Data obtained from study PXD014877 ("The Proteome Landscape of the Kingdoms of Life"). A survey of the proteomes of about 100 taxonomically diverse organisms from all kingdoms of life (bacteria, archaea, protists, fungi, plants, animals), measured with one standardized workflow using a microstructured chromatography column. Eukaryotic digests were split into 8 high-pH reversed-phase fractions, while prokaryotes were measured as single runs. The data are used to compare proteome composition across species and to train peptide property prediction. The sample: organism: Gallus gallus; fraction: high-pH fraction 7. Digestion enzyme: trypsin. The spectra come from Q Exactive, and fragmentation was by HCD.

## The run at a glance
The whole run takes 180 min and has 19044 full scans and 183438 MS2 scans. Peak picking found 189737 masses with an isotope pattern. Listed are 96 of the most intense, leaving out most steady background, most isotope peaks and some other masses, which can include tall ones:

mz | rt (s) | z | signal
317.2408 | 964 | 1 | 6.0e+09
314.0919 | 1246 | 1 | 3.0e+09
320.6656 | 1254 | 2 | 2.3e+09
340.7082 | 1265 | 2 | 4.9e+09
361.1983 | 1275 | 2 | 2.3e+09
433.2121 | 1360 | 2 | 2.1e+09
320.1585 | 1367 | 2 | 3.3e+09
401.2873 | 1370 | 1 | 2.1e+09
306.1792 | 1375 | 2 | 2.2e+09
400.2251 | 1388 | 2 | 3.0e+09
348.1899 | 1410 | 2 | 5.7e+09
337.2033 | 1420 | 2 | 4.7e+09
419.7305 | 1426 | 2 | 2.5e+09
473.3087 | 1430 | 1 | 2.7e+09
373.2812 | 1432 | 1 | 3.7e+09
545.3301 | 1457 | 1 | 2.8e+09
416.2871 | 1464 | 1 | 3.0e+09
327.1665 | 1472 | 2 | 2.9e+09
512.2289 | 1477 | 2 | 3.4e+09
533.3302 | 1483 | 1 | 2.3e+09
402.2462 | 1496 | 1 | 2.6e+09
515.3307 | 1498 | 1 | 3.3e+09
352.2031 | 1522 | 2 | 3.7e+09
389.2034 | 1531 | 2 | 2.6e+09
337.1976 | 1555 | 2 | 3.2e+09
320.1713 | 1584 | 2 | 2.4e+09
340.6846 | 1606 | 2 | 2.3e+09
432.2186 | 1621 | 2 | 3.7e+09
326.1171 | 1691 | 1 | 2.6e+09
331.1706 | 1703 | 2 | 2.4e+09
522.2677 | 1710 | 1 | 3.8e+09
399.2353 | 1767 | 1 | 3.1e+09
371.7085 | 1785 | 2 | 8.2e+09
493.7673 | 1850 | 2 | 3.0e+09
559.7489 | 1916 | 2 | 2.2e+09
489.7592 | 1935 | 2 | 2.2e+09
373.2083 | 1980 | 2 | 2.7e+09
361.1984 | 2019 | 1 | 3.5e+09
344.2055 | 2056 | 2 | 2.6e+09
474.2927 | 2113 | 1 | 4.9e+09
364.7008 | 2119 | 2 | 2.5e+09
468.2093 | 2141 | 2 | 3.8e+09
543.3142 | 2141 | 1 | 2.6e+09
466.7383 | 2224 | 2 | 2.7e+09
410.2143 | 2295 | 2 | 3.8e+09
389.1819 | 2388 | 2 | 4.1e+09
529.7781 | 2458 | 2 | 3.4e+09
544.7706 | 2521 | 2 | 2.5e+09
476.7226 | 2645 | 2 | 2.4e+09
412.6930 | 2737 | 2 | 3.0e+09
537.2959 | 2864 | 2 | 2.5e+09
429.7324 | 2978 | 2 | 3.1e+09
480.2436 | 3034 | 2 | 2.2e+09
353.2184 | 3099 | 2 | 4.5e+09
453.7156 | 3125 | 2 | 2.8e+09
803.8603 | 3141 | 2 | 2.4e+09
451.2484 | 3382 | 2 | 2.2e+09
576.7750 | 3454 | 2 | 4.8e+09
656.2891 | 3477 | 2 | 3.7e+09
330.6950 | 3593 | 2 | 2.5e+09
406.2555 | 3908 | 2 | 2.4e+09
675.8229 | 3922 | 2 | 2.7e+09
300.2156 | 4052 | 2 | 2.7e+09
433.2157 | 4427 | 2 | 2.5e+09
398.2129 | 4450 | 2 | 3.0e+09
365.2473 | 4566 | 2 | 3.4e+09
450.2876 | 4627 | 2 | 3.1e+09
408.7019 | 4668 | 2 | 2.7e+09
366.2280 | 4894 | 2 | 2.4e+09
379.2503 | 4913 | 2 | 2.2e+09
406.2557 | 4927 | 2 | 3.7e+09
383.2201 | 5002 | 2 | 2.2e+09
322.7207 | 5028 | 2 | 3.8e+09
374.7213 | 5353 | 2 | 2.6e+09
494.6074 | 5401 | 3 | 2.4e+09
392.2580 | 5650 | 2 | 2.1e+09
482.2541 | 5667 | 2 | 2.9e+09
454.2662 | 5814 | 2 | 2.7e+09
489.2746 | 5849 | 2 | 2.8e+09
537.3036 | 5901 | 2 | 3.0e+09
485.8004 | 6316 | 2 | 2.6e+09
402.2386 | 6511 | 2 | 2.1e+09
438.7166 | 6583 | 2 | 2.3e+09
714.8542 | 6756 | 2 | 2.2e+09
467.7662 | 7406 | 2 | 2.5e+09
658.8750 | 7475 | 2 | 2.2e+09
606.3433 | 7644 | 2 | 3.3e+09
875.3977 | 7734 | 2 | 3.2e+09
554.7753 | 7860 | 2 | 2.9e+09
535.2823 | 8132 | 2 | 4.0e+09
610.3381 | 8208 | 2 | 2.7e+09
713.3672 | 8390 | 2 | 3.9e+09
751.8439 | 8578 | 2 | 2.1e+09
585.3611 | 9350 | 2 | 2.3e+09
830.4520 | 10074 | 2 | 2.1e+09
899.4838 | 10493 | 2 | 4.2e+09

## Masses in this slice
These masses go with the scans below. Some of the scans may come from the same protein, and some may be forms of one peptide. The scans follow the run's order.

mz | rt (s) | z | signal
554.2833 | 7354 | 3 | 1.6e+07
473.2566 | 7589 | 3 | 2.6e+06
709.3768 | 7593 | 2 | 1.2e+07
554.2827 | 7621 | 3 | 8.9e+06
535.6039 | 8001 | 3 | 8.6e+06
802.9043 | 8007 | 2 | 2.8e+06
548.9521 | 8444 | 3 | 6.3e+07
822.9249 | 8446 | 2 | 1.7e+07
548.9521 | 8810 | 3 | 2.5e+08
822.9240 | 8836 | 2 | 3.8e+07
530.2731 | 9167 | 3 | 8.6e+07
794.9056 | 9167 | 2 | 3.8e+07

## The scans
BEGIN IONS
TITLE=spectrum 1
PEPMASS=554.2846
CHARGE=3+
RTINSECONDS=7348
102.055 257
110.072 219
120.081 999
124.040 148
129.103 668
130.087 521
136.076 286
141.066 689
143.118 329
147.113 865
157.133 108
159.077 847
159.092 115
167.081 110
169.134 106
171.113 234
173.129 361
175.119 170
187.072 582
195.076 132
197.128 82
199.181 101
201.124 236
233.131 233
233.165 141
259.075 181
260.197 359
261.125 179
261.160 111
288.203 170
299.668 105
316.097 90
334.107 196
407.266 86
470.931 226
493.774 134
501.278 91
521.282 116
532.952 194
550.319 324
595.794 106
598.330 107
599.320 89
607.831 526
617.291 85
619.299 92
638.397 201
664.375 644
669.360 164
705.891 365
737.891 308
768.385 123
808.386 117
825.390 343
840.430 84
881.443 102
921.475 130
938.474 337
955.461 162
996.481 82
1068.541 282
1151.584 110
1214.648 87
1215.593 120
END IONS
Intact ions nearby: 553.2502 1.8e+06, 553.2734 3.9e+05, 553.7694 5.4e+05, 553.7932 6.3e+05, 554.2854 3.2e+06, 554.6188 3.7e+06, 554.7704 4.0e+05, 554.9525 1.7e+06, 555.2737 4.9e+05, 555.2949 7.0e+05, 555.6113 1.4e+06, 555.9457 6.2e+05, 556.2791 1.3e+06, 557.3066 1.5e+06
Peak labels: y1 +K = 147.113; y2 +L = 260.197; y3 +F = 407.266; y8 2+ = 493.774; y9 2+ +L = 550.319; y10 +D = 1214.648; y10 2+ = 607.831; y11 2+ +L = 664.375; y12 2+ +M(+15.99) = 737.891; b2 +GE = 187.072; b3 +M(+15.99) = 334.107; y1-H2O = 129.103; y1-NH3 = 130.087; y10-NH3 2+ = 599.320; y12-CH4SO 2+ = 705.891; b3-H2O = 316.097; a2 = 159.077; p-CH4SO 3+ = 532.952; int SL-CO = 173.129; int SL = 201.124; int M(+15.99)L-CO = 233.131; int LF-CO = 233.165; int M(+15.99)L = 261.125; int LF = 261.160; imm(E) = 102.055; imm(H) = 110.072; imm(F) = 120.081
Candidate: GEM(+15.99)LDLQH(+57.02)GSLFLK
Probability: 70%
Not ruled out: none of these, 30%
Source protein: L-lactate dehydrogenase A chain (LDHA, P00340) (or a close relative), if the peptide is right

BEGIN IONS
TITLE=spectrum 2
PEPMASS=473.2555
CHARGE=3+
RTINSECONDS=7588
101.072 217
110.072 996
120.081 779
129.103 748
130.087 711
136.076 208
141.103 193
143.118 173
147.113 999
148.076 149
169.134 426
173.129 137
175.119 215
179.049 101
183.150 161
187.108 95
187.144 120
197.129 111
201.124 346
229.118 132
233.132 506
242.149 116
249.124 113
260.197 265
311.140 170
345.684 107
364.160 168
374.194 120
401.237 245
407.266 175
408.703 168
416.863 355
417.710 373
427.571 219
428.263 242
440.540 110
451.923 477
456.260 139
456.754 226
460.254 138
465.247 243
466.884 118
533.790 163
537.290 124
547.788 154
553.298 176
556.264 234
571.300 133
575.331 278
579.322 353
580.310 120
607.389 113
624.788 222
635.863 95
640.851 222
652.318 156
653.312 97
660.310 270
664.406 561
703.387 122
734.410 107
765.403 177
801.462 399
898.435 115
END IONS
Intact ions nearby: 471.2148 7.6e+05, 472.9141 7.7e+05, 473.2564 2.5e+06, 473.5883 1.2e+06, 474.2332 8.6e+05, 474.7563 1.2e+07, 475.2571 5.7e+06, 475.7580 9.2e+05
Peak labels: y1 +K = 147.113; y2 +L = 260.197; y3 +F = 407.266; y5 +SL = 607.389; y6 +G = 664.406; y7 +H = 801.462; y7 2+ = 401.237; y10 2+ +DLQ = 579.322; y11 2+ +L = 635.863; y1-H2O = 129.103; y1-NH3 = 130.087; y8-H2O 2+ = 456.260; y8-NH3 2+ = 456.754; b2-CH4SO = 197.129; b5-CH4SO = 553.298; a2 = 233.132; p-CH4SO 3+ = 451.923; int SL-CO = 173.129; int SL = 201.124; int LD = 229.118; int LQ = 242.149; imm(Q) = 101.072; imm(H) = 110.072; imm(F) = 120.081
Candidate: M(+15.99)LDLQHGSLFLK
Probability: 99%
Source protein: L-lactate dehydrogenase A chain (LDHA, P00340) (or a close relative)

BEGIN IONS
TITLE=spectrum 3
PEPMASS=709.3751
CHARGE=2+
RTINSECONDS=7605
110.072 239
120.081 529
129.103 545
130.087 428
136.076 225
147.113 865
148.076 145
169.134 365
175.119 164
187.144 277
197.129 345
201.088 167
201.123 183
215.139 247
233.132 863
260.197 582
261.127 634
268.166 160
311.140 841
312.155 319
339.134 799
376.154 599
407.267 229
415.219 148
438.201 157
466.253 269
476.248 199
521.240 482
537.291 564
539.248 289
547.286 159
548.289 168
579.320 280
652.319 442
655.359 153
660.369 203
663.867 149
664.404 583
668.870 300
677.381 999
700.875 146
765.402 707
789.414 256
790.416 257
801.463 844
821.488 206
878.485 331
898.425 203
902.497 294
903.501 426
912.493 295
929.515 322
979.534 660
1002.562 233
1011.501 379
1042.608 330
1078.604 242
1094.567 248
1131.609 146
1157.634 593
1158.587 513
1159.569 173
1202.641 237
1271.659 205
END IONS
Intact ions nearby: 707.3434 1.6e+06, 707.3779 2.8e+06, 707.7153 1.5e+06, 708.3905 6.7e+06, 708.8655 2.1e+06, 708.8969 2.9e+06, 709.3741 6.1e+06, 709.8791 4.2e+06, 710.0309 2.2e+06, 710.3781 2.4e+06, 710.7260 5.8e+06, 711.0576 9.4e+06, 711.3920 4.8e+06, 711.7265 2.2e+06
Same neutral mass as scan 2, at another charge and at about the same time. Shared peaks include scan 2's y1, y2, y3, y6, y7 and y10 2+.
Peak labels: y1 +K = 147.113; y2 +L = 260.197; y3 +F = 407.267; y6 +GSL = 664.404; y7 +H = 801.463; y8 +Q = 929.515; y9 +L = 1042.608; y10 +D = 1157.634; y10 2+ = 579.320; b2 +M(+15.99)L = 261.127; b3 +D = 376.154; b9 = 1011.501; b11 +FL = 1271.659; y1-H2O = 129.103; y1-NH3 = 130.087; y8-NH3 = 912.493; b2-CH4SO = 197.129; b3-CH4SO = 312.155; b10-CH4SO = 1094.567; a2 = 233.132; p-CH4SO 2+ = 677.381; imm(H) = 110.072; imm(F) = 120.081
Candidate: M(+15.99)LDLQHGSLFLK
Probability: 90%
Source protein: L-lactate dehydrogenase A chain (LDHA, P00340) (or a close relative)

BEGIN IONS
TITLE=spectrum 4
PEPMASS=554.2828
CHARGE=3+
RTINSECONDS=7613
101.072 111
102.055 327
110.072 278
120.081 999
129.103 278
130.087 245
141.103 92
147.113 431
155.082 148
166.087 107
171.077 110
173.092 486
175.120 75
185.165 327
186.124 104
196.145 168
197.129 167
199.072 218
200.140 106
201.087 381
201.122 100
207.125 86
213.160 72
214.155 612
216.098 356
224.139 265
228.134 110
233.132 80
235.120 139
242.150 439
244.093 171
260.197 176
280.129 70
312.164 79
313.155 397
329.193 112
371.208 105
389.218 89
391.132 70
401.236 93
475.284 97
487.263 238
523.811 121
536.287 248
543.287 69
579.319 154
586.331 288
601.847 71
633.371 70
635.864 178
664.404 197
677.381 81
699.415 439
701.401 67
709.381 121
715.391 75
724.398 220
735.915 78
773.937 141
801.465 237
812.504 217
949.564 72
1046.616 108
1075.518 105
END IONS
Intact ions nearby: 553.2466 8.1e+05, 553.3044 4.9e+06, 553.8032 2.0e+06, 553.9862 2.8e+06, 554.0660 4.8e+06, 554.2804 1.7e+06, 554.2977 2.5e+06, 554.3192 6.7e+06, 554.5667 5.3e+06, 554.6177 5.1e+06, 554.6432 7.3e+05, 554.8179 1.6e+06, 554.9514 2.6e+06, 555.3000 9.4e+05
Peak labels: y1 +K = 147.113; y2 +L = 260.197; y6 = 664.404; y7 +H = 801.465; y7 2+ = 401.236; y10 2+ +DLQ = 579.319; y11 2+ +L = 635.864; y12 2+ +M(+15.99) = 709.381; b2 +GE(+57.02) = 244.093; b3 +M(+15.99) = 391.132; y1-H2O = 129.103; y1-NH3 = 130.087; y12-CH4SO 2+ = 677.381; a2 = 216.098; imm(Q) = 101.072; imm(H) = 110.072; imm(F) = 120.081
Candidate: GE(+57.02)M(+15.99)LDLQHGSLFLK
Probability: 40%
Not ruled out: (+57.02)-GEM(+15.99)LDLQHGSLFLK, 35%; none of these, 25%
Same sequence; the site is what is uncertain.
Source protein: L-lactate dehydrogenase A chain (LDHA, P00340) (or a close relative), if the peptide is right

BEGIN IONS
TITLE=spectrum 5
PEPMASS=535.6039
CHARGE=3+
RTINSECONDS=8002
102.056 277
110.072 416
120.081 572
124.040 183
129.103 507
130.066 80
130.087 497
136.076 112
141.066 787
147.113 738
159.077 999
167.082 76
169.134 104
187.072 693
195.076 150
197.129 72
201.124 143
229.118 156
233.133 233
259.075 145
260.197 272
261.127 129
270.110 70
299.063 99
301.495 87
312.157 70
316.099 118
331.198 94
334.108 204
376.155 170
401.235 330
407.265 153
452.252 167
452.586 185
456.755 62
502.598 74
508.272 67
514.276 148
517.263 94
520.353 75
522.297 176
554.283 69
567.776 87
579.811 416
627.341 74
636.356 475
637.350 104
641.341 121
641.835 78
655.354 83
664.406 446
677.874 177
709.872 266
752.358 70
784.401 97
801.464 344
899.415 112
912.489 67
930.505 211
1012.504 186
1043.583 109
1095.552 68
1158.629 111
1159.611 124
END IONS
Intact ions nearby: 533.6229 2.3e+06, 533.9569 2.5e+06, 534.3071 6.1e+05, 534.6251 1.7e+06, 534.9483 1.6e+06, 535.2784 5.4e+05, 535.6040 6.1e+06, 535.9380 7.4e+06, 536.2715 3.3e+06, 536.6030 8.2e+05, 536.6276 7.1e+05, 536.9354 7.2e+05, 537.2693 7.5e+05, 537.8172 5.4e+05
Relative to scan 2, this peptide measures about 187.05 Da heavier. Shared peaks include that scan's y1, y2, y3, y6, y7 and y7 2+.
Peak labels: y1 +K = 147.113; y2 +L = 260.197; y3 +F = 407.265; y4 +L = 520.353; y6 +GS = 664.406; y7 +H = 801.464; y7 2+ = 401.235; y8 +Q(+0.98) = 930.505; y9 +L = 1043.583; y9 2+ = 522.297; y10 +D = 1158.629; y10 2+ = 579.811; y11 2+ +L = 636.356; y12 2+ +M(+15.99) = 709.872; b2 +GE = 187.072; b3 +M(+15.99) = 334.108; y1-H2O = 129.103; y1-NH3 = 130.087; y8-H2O = 912.489; y8-H2O 2+ = 456.755; y12-CH4SO 2+ = 677.874; b3-CH4SO = 270.110; b3-H2O = 316.099; a2 = 159.077; p-CH4SO 3+ = 514.276; int SL = 201.124; int LD = 229.118; int M(+15.99)L-CO = 233.133; int M(+15.99)L = 261.127; int M(+15.99)LD = 376.155; imm(E) = 102.056; imm(H) = 110.072; imm(F) = 120.081
Candidate: GEM(+15.99)LDLQ(+0.98)HGSLFLK
Probability: 99%
Source protein: L-lactate dehydrogenase A chain (LDHA, P00340) (or a close relative)

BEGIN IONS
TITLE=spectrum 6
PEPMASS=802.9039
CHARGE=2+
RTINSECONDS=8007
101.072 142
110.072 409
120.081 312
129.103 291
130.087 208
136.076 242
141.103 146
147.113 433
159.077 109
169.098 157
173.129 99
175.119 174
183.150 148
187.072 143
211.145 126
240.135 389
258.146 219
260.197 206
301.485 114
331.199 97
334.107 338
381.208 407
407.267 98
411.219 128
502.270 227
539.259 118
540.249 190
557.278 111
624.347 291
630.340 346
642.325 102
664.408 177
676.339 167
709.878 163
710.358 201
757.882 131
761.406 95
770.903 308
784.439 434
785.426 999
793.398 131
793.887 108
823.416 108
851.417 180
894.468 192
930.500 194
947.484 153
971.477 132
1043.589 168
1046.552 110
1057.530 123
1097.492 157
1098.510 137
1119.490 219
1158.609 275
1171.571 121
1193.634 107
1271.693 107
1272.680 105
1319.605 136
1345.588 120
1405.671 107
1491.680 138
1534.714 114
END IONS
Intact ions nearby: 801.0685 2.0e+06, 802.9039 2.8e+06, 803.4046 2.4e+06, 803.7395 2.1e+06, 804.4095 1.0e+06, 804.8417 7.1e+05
The same neutral mass as scan 5, in a different charge state and at about the same time. Recurring here: scan 5's y1, y2, y3, y6, y8, y9, y10 and y12 2+.
Peak labels: y1 +K = 147.113; y2 +L = 260.197; y3 +F = 407.267; y6 +GSL = 664.408; y8 +Q(+0.98)H = 930.500; y9 +L = 1043.589; y10 +D = 1158.609; y11 +L = 1271.693; y12 2+ +M(+15.99) = 709.878; b2 +GE = 187.072; b3 +M(+15.99) = 334.107; b12 = 1345.588; y1-H2O = 129.103; y1-NH3 = 130.087; y7-NH3 = 784.439; a2 = 159.077; p-CH4SO 2+ = 770.903; p-H2O 2+ = 793.887; int GSL-H2O = 240.135; int GSL = 258.146; imm(H) = 110.072; imm(F) = 120.081
Candidate: GEM(+15.99)LDLQ(+0.98)HGSLFLK
Probability: 98%
Source protein: L-lactate dehydrogenase A chain (LDHA, P00340) (or a close relative)

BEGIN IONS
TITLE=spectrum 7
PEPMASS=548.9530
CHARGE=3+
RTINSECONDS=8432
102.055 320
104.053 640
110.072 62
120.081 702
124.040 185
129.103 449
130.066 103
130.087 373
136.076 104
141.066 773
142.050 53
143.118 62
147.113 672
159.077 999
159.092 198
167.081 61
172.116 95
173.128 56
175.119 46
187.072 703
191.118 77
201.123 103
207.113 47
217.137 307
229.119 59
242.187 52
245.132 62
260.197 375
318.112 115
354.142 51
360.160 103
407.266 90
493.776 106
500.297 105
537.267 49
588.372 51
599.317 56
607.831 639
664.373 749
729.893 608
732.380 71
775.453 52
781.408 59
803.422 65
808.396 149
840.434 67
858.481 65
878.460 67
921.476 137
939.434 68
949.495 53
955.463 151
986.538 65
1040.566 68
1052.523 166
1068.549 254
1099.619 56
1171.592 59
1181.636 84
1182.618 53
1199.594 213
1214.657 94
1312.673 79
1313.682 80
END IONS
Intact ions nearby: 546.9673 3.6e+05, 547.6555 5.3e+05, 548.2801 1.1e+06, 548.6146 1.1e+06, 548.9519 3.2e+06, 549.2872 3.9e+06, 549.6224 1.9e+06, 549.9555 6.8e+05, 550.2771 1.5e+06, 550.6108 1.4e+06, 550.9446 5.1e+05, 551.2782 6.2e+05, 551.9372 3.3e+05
Relative to scan 6, the neutral mass is about 40.04 Da heavier. Recurring here: scan 6's b2, y1, y2 and y3. Shifted by that mass, divided by the ion's charge: that scan's y12 2+ to 729.893.
Peak labels: y1 +K = 147.113; y2 +L = 260.197; y3 +F = 407.266; y7 = 858.481; y8 +Q = 986.538; y8 2+ = 493.776; y9 +L = 1099.619; y10 +D = 1214.657; y10 2+ = 607.831; y11 2+ +L = 664.373; y12 2+ +M = 729.893; b2 +GE = 187.072; b3 +M = 318.112; y1-H2O = 129.103; y1-NH3 = 130.087; y2-H2O = 242.187; y10-NH3 2+ = 599.317; a2 = 159.077; int SL-CO = 173.128; int SL = 201.123; int ML-CO = 217.137; int LD = 229.119; int ML = 245.132; int MLD = 360.160; imm(E) = 102.055; imm(M) = 104.053; imm(H) = 110.072; imm(F) = 120.081
Candidate: GEMLDLQH(+57.02)GSLFLK
Probability: 70%
Not ruled out: none of these, 30%
Source protein: L-lactate dehydrogenase A chain (LDHA, P00340) (or a close relative), if the peptide is right

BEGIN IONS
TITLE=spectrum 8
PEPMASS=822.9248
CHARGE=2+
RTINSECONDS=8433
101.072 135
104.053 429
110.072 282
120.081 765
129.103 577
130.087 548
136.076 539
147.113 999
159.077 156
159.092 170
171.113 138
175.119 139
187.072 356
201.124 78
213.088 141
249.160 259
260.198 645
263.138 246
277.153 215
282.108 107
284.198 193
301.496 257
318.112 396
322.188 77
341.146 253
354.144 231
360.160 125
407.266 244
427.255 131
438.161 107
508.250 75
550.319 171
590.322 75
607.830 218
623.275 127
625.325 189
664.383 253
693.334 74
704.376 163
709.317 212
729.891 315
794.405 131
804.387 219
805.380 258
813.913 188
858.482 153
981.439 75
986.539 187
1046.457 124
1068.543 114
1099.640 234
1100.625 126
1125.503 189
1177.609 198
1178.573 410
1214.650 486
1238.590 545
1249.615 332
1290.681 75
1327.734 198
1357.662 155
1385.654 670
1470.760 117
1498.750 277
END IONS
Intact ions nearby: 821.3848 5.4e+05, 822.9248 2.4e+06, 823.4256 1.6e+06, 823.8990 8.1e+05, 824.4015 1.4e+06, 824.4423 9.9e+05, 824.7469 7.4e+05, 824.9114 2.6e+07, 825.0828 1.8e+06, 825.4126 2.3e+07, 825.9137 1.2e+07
Against scan 6, the neutral mass is about 40.04 Da heavier. The peaks in common include scan 6's b2, y1, y2 and y3. Moved by the same mass, divided by the ion's charge: that scan's b12 to 1385.654, y12 2+ to 729.891.
Peak labels: y1 +K = 147.113; y2 +L = 260.198; y3 +F = 407.266; y7 = 858.482; y8 +Q = 986.539; y9 +L = 1099.640; y9 2+ = 550.319; y10 +D = 1214.650; y10 2+ = 607.830; y11 +L = 1327.734; y11 2+ = 664.383; y12 2+ +M = 729.891; y13 2+ +E = 794.405; b2 +GE = 187.072; b3 +M = 318.112; b8 = 981.439; b10 +GS = 1125.503; b11 +L = 1238.590; b12 +F = 1385.654; b12 2+ = 693.334; b13 +L = 1498.750; y1-H2O = 129.103; y1-NH3 = 130.087; a2 = 159.077; a12 = 1357.662; p-H2O 2+ = 813.913; int SL = 201.124; int MLD = 360.160; imm(Q) = 101.072; imm(M) = 104.053; imm(H) = 110.072; imm(F) = 120.081
Candidate: GEMLDLQH(+57.02)GSLFLK
Probability: 75%
Not ruled out: none of these, 25%
Source protein: L-lactate dehydrogenase A chain (LDHA, P00340) (or a close relative), if the peptide is right

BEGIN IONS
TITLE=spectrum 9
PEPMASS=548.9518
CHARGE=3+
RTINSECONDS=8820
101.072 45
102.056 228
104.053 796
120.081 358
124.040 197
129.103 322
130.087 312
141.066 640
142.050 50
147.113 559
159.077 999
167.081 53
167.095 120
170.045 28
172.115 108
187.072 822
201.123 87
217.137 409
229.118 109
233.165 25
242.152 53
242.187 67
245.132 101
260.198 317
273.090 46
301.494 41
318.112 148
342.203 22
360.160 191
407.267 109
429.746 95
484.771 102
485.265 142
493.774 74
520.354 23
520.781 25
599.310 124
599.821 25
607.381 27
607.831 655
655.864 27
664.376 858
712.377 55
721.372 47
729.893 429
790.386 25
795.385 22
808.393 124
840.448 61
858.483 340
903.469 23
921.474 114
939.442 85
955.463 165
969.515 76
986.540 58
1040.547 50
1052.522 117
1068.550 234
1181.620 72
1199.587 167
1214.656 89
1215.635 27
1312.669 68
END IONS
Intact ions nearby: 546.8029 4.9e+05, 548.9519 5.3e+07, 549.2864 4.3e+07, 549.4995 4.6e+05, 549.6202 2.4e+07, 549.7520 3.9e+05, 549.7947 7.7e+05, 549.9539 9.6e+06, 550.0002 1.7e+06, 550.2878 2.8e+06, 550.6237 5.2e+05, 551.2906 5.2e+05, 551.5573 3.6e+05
Against scan 6, this peptide measures about 40.04 Da heavier. The peaks in common include scan 6's b2, y1, y2 and y3. Moved by the same mass, divided by the ion's charge: scan 6's y12 2+ to 729.893.
Peak labels: y1 +K = 147.113; y2 +L = 260.198; y3 +F = 407.267; y4 +L = 520.354; y5 +S = 607.381; y7 +H(+57.02)G = 858.483; y7 2+ = 429.746; y8 +Q = 986.540; y8 2+ = 493.774; y10 +DL = 1214.656; y10 2+ = 607.831; y11 2+ +L = 664.376; y12 2+ +M = 729.893; b2 +GE = 187.072; b3 +M = 318.112; y1-H2O = 129.103; y1-NH3 = 130.087; y2-H2O = 242.187; y8-NH3 = 969.515; y8-H2O 2+ = 484.771; y8-NH3 2+ = 485.265; y11-NH3 2+ = 655.864; a2 = 159.077; int SL = 201.123; int ML-CO = 217.137; int LD = 229.118; int LQ = 242.152; int ML = 245.132; int LDL = 342.203; int MLD = 360.160; imm(Q) = 101.072; imm(E) = 102.056; imm(M) = 104.053; imm(F) = 120.081
Candidate: GEMLDLQH(+57.02)GSLFLK
Probability: 75%
Not ruled out: none of these, 25%
Source protein: L-lactate dehydrogenase A chain (LDHA, P00340) (or a close relative), if the peptide is right

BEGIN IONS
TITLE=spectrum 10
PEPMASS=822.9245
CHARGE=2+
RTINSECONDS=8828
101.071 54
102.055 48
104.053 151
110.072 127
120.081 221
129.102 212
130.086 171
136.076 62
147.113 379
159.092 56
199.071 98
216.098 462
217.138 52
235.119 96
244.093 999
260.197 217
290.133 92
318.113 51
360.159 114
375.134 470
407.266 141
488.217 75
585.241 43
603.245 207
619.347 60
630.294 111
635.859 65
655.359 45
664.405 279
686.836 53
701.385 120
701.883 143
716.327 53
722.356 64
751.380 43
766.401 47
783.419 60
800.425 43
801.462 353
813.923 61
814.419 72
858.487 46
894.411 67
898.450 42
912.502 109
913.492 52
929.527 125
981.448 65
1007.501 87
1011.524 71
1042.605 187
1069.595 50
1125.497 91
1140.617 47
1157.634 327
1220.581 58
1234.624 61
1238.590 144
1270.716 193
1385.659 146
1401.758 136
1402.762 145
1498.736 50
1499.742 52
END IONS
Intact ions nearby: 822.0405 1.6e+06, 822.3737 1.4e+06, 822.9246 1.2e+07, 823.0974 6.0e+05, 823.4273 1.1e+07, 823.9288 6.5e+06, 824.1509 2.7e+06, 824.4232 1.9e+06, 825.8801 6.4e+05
Relative to scan 6, the neutral mass is about 40.04 Da heavier. Recurring here: scan 6's y1, y2, y3 and y6. Shifted by that mass: that scan's b12 to 1385.659.
Peak labels: y1 +K = 147.113; y2 +L = 260.197; y3 +F = 407.266; y6 +GSL = 664.405; y7 +H = 801.462; y8 +Q = 929.527; y9 +L = 1042.605; y10 +D = 1157.634; y11 +L = 1270.716; y11 2+ = 635.859; y12 +M = 1401.758; y12 2+ = 701.385; b2 +GE(+57.02) = 244.093; b3 +M = 375.134; b4 +L = 488.217; b5 +D = 603.245; b6 +L = 716.327; b8 +QH = 981.448; b10 +GS = 1125.497; b11 +L = 1238.590; b12 +F = 1385.659; b13 +L = 1498.736; y1-H2O = 129.102; y1-NH3 = 130.086; y8-NH3 = 912.502; b11-H2O = 1220.581; a2 = 216.098; p-H2O 2+ = 813.923; p-NH3 2+ = 814.419; int E(+57.02)M = 318.113; int MLD = 360.159; imm(Q) = 101.071; imm(M) = 104.053; imm(H) = 110.072; imm(F) = 120.081; y12 2+ isotope = 701.883; y12 isotope = 1402.762; b13 isotope = 1499.742
Candidate: GE(+57.02)MLDLQHGSLFLK
Probability: 50%
Not ruled out: (+57.02)-GEMLDLQHGSLFLK, 20%; none of these, 30%
Same sequence; the site is what is uncertain.
Source protein: L-lactate dehydrogenase A chain (LDHA, P00340) (or a close relative), if the peptide is right

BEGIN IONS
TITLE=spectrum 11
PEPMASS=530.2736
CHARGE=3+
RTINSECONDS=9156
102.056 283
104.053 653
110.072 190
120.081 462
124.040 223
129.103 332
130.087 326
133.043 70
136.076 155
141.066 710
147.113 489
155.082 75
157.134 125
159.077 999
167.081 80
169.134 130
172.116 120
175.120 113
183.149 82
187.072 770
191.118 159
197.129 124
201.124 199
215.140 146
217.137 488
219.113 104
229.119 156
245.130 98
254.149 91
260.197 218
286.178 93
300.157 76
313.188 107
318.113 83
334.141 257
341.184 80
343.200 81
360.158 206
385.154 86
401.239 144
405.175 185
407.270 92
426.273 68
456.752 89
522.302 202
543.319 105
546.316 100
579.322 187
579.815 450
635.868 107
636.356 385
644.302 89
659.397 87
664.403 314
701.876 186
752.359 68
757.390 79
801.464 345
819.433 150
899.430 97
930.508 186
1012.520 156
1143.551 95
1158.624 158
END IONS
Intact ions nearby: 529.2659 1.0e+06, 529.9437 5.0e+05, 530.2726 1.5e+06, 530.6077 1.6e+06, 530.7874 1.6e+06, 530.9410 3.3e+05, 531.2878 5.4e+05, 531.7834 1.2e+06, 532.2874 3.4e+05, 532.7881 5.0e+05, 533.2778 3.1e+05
Against scan 5, this peptide measures about 15.99 Da lighter. The peaks in common include scan 5's y6, y7, y7 2+, y8, y9 2+, y10, y10 2+ and y11 2+. Moved by the same mass, divided by the ion's charge: scan 5's b3 to 318.113, y12 2+ to 701.876.
Peak labels: y1 +K = 147.113; y2 +L = 260.197; y3 +F = 407.270; y6 +GSL = 664.403; y7 +H = 801.464; y7 2+ = 401.239; y8 +Q(+0.98) = 930.508; y9 2+ +L = 522.302; y10 +D = 1158.624; y10 2+ = 579.815; y11 2+ +L = 636.356; y12 2+ +M = 701.876; b2 +GE = 187.072; b3 +M = 318.113; y1-H2O = 129.103; y1-NH3 = 130.087; y8-H2O 2+ = 456.752; y13-H2O 2+ = 757.390; a2 = 159.077; int SL = 201.124; int ML-CO = 217.137; int LD = 229.119; int ML = 245.130; int MLD = 360.158; imm(E) = 102.056; imm(M) = 104.053; imm(H) = 110.072; imm(F) = 120.081
Candidate: GEMLDLQ(+0.98)HGSLFLK
Probability: 99%
Source protein: L-lactate dehydrogenase A chain (LDHA, P00340) (or a close relative)

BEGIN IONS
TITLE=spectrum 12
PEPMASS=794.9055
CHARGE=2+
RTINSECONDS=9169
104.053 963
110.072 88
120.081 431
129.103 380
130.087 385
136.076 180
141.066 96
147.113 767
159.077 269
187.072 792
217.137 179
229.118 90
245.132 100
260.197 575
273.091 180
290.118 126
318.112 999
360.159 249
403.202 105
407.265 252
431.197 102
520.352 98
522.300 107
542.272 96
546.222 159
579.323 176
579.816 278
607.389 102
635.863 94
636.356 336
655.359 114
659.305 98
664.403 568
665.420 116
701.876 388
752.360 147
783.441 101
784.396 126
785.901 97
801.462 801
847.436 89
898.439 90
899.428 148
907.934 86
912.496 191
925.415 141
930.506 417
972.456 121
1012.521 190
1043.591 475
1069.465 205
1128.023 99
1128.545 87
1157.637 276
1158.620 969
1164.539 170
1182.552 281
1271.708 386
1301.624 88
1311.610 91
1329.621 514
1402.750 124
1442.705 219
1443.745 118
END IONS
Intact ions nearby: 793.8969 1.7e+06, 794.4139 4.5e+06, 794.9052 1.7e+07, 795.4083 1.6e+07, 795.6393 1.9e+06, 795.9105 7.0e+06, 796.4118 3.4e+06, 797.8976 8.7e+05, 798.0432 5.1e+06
Same neutral mass as scan 11, in a different charge state and at about the same time. Recurring here: scan 11's y6, y7, y8, y9 2+, y10, y10 2+, y11 2+ and y12 2+.
Peak labels: y1 +K = 147.113; y2 +L = 260.197; y3 +F = 407.265; y4 +L = 520.352; y5 +S = 607.389; y6 +G = 664.403; y7 +H = 801.462; y8 +Q(+0.98) = 930.506; y9 +L = 1043.591; y9 2+ = 522.300; y10 +D = 1158.620; y10 2+ = 579.816; y11 +L = 1271.708; y11 2+ = 636.356; y12 +M = 1402.750; y12 2+ = 701.876; b2 +GE = 187.072; b3 +M = 318.112; b4 +L = 431.197; b5 +D = 546.222; b6 +L = 659.305; b8 +Q(+0.98)H = 925.415; b10 +GS = 1069.465; b11 +L = 1182.552; b12 +F = 1329.621; b13 +L = 1442.705; y1-H2O = 129.103; y1-NH3 = 130.087; y8-H2O = 912.496; b11-H2O = 1164.539; b12-H2O = 1311.610; a2 = 159.077; a3 = 290.118; a4 = 403.202; a12 = 1301.624; p-H2O 2+ = 785.901; int ML-CO = 217.137; int LD = 229.118; int ML = 245.132; int MLD = 360.159; imm(M) = 104.053; imm(H) = 110.072; imm(F) = 120.081
Candidate: GEMLDLQ(+0.98)HGSLFLK
Probability: 99%
Source protein: L-lactate dehydrogenase A chain (LDHA, P00340) (or a close relative)

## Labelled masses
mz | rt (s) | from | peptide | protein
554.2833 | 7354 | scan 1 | GEM(+15.99)LDLQH(+57.02)GSLFLK (uncertain) | LDHA (or a close relative), if the peptide is right
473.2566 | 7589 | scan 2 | M(+15.99)LDLQHGSLFLK | LDHA (or a close relative)
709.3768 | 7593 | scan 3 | M(+15.99)LDLQHGSLFLK | LDHA (or a close relative)
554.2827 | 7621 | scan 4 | GE(+57.02)M(+15.99)LDLQHGSLFLK (only a guess) | LDHA (or a close relative), if the peptide is right
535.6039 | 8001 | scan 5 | GEM(+15.99)LDLQ(+0.98)HGSLFLK | LDHA (or a close relative)
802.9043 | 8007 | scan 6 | GEM(+15.99)LDLQ(+0.98)HGSLFLK | LDHA (or a close relative)
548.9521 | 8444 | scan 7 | GEMLDLQH(+57.02)GSLFLK (uncertain) | LDHA (or a close relative), if the peptide is right
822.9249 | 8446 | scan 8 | GEMLDLQH(+57.02)GSLFLK (uncertain) | LDHA (or a close relative), if the peptide is right
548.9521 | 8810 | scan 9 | GEMLDLQH(+57.02)GSLFLK (uncertain) | LDHA (or a close relative), if the peptide is right
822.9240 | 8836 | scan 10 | GE(+57.02)MLDLQHGSLFLK (uncertain) | LDHA (or a close relative), if the peptide is right
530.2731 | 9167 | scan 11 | GEMLDLQ(+0.98)HGSLFLK | LDHA (or a close relative)
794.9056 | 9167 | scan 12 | GEMLDLQ(+0.98)HGSLFLK | LDHA (or a close relative)

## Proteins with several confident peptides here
- Scans 2, 3, 5, 6, 11 and 12: 2 peptides of L-lactate dehydrogenase A chain (LDHA, P00340). These scans cover residues 60-73 of its 332 residues. Each could also come from a close relative. Scans 1, 4, 7, 8, 9 and 10 may belong here too.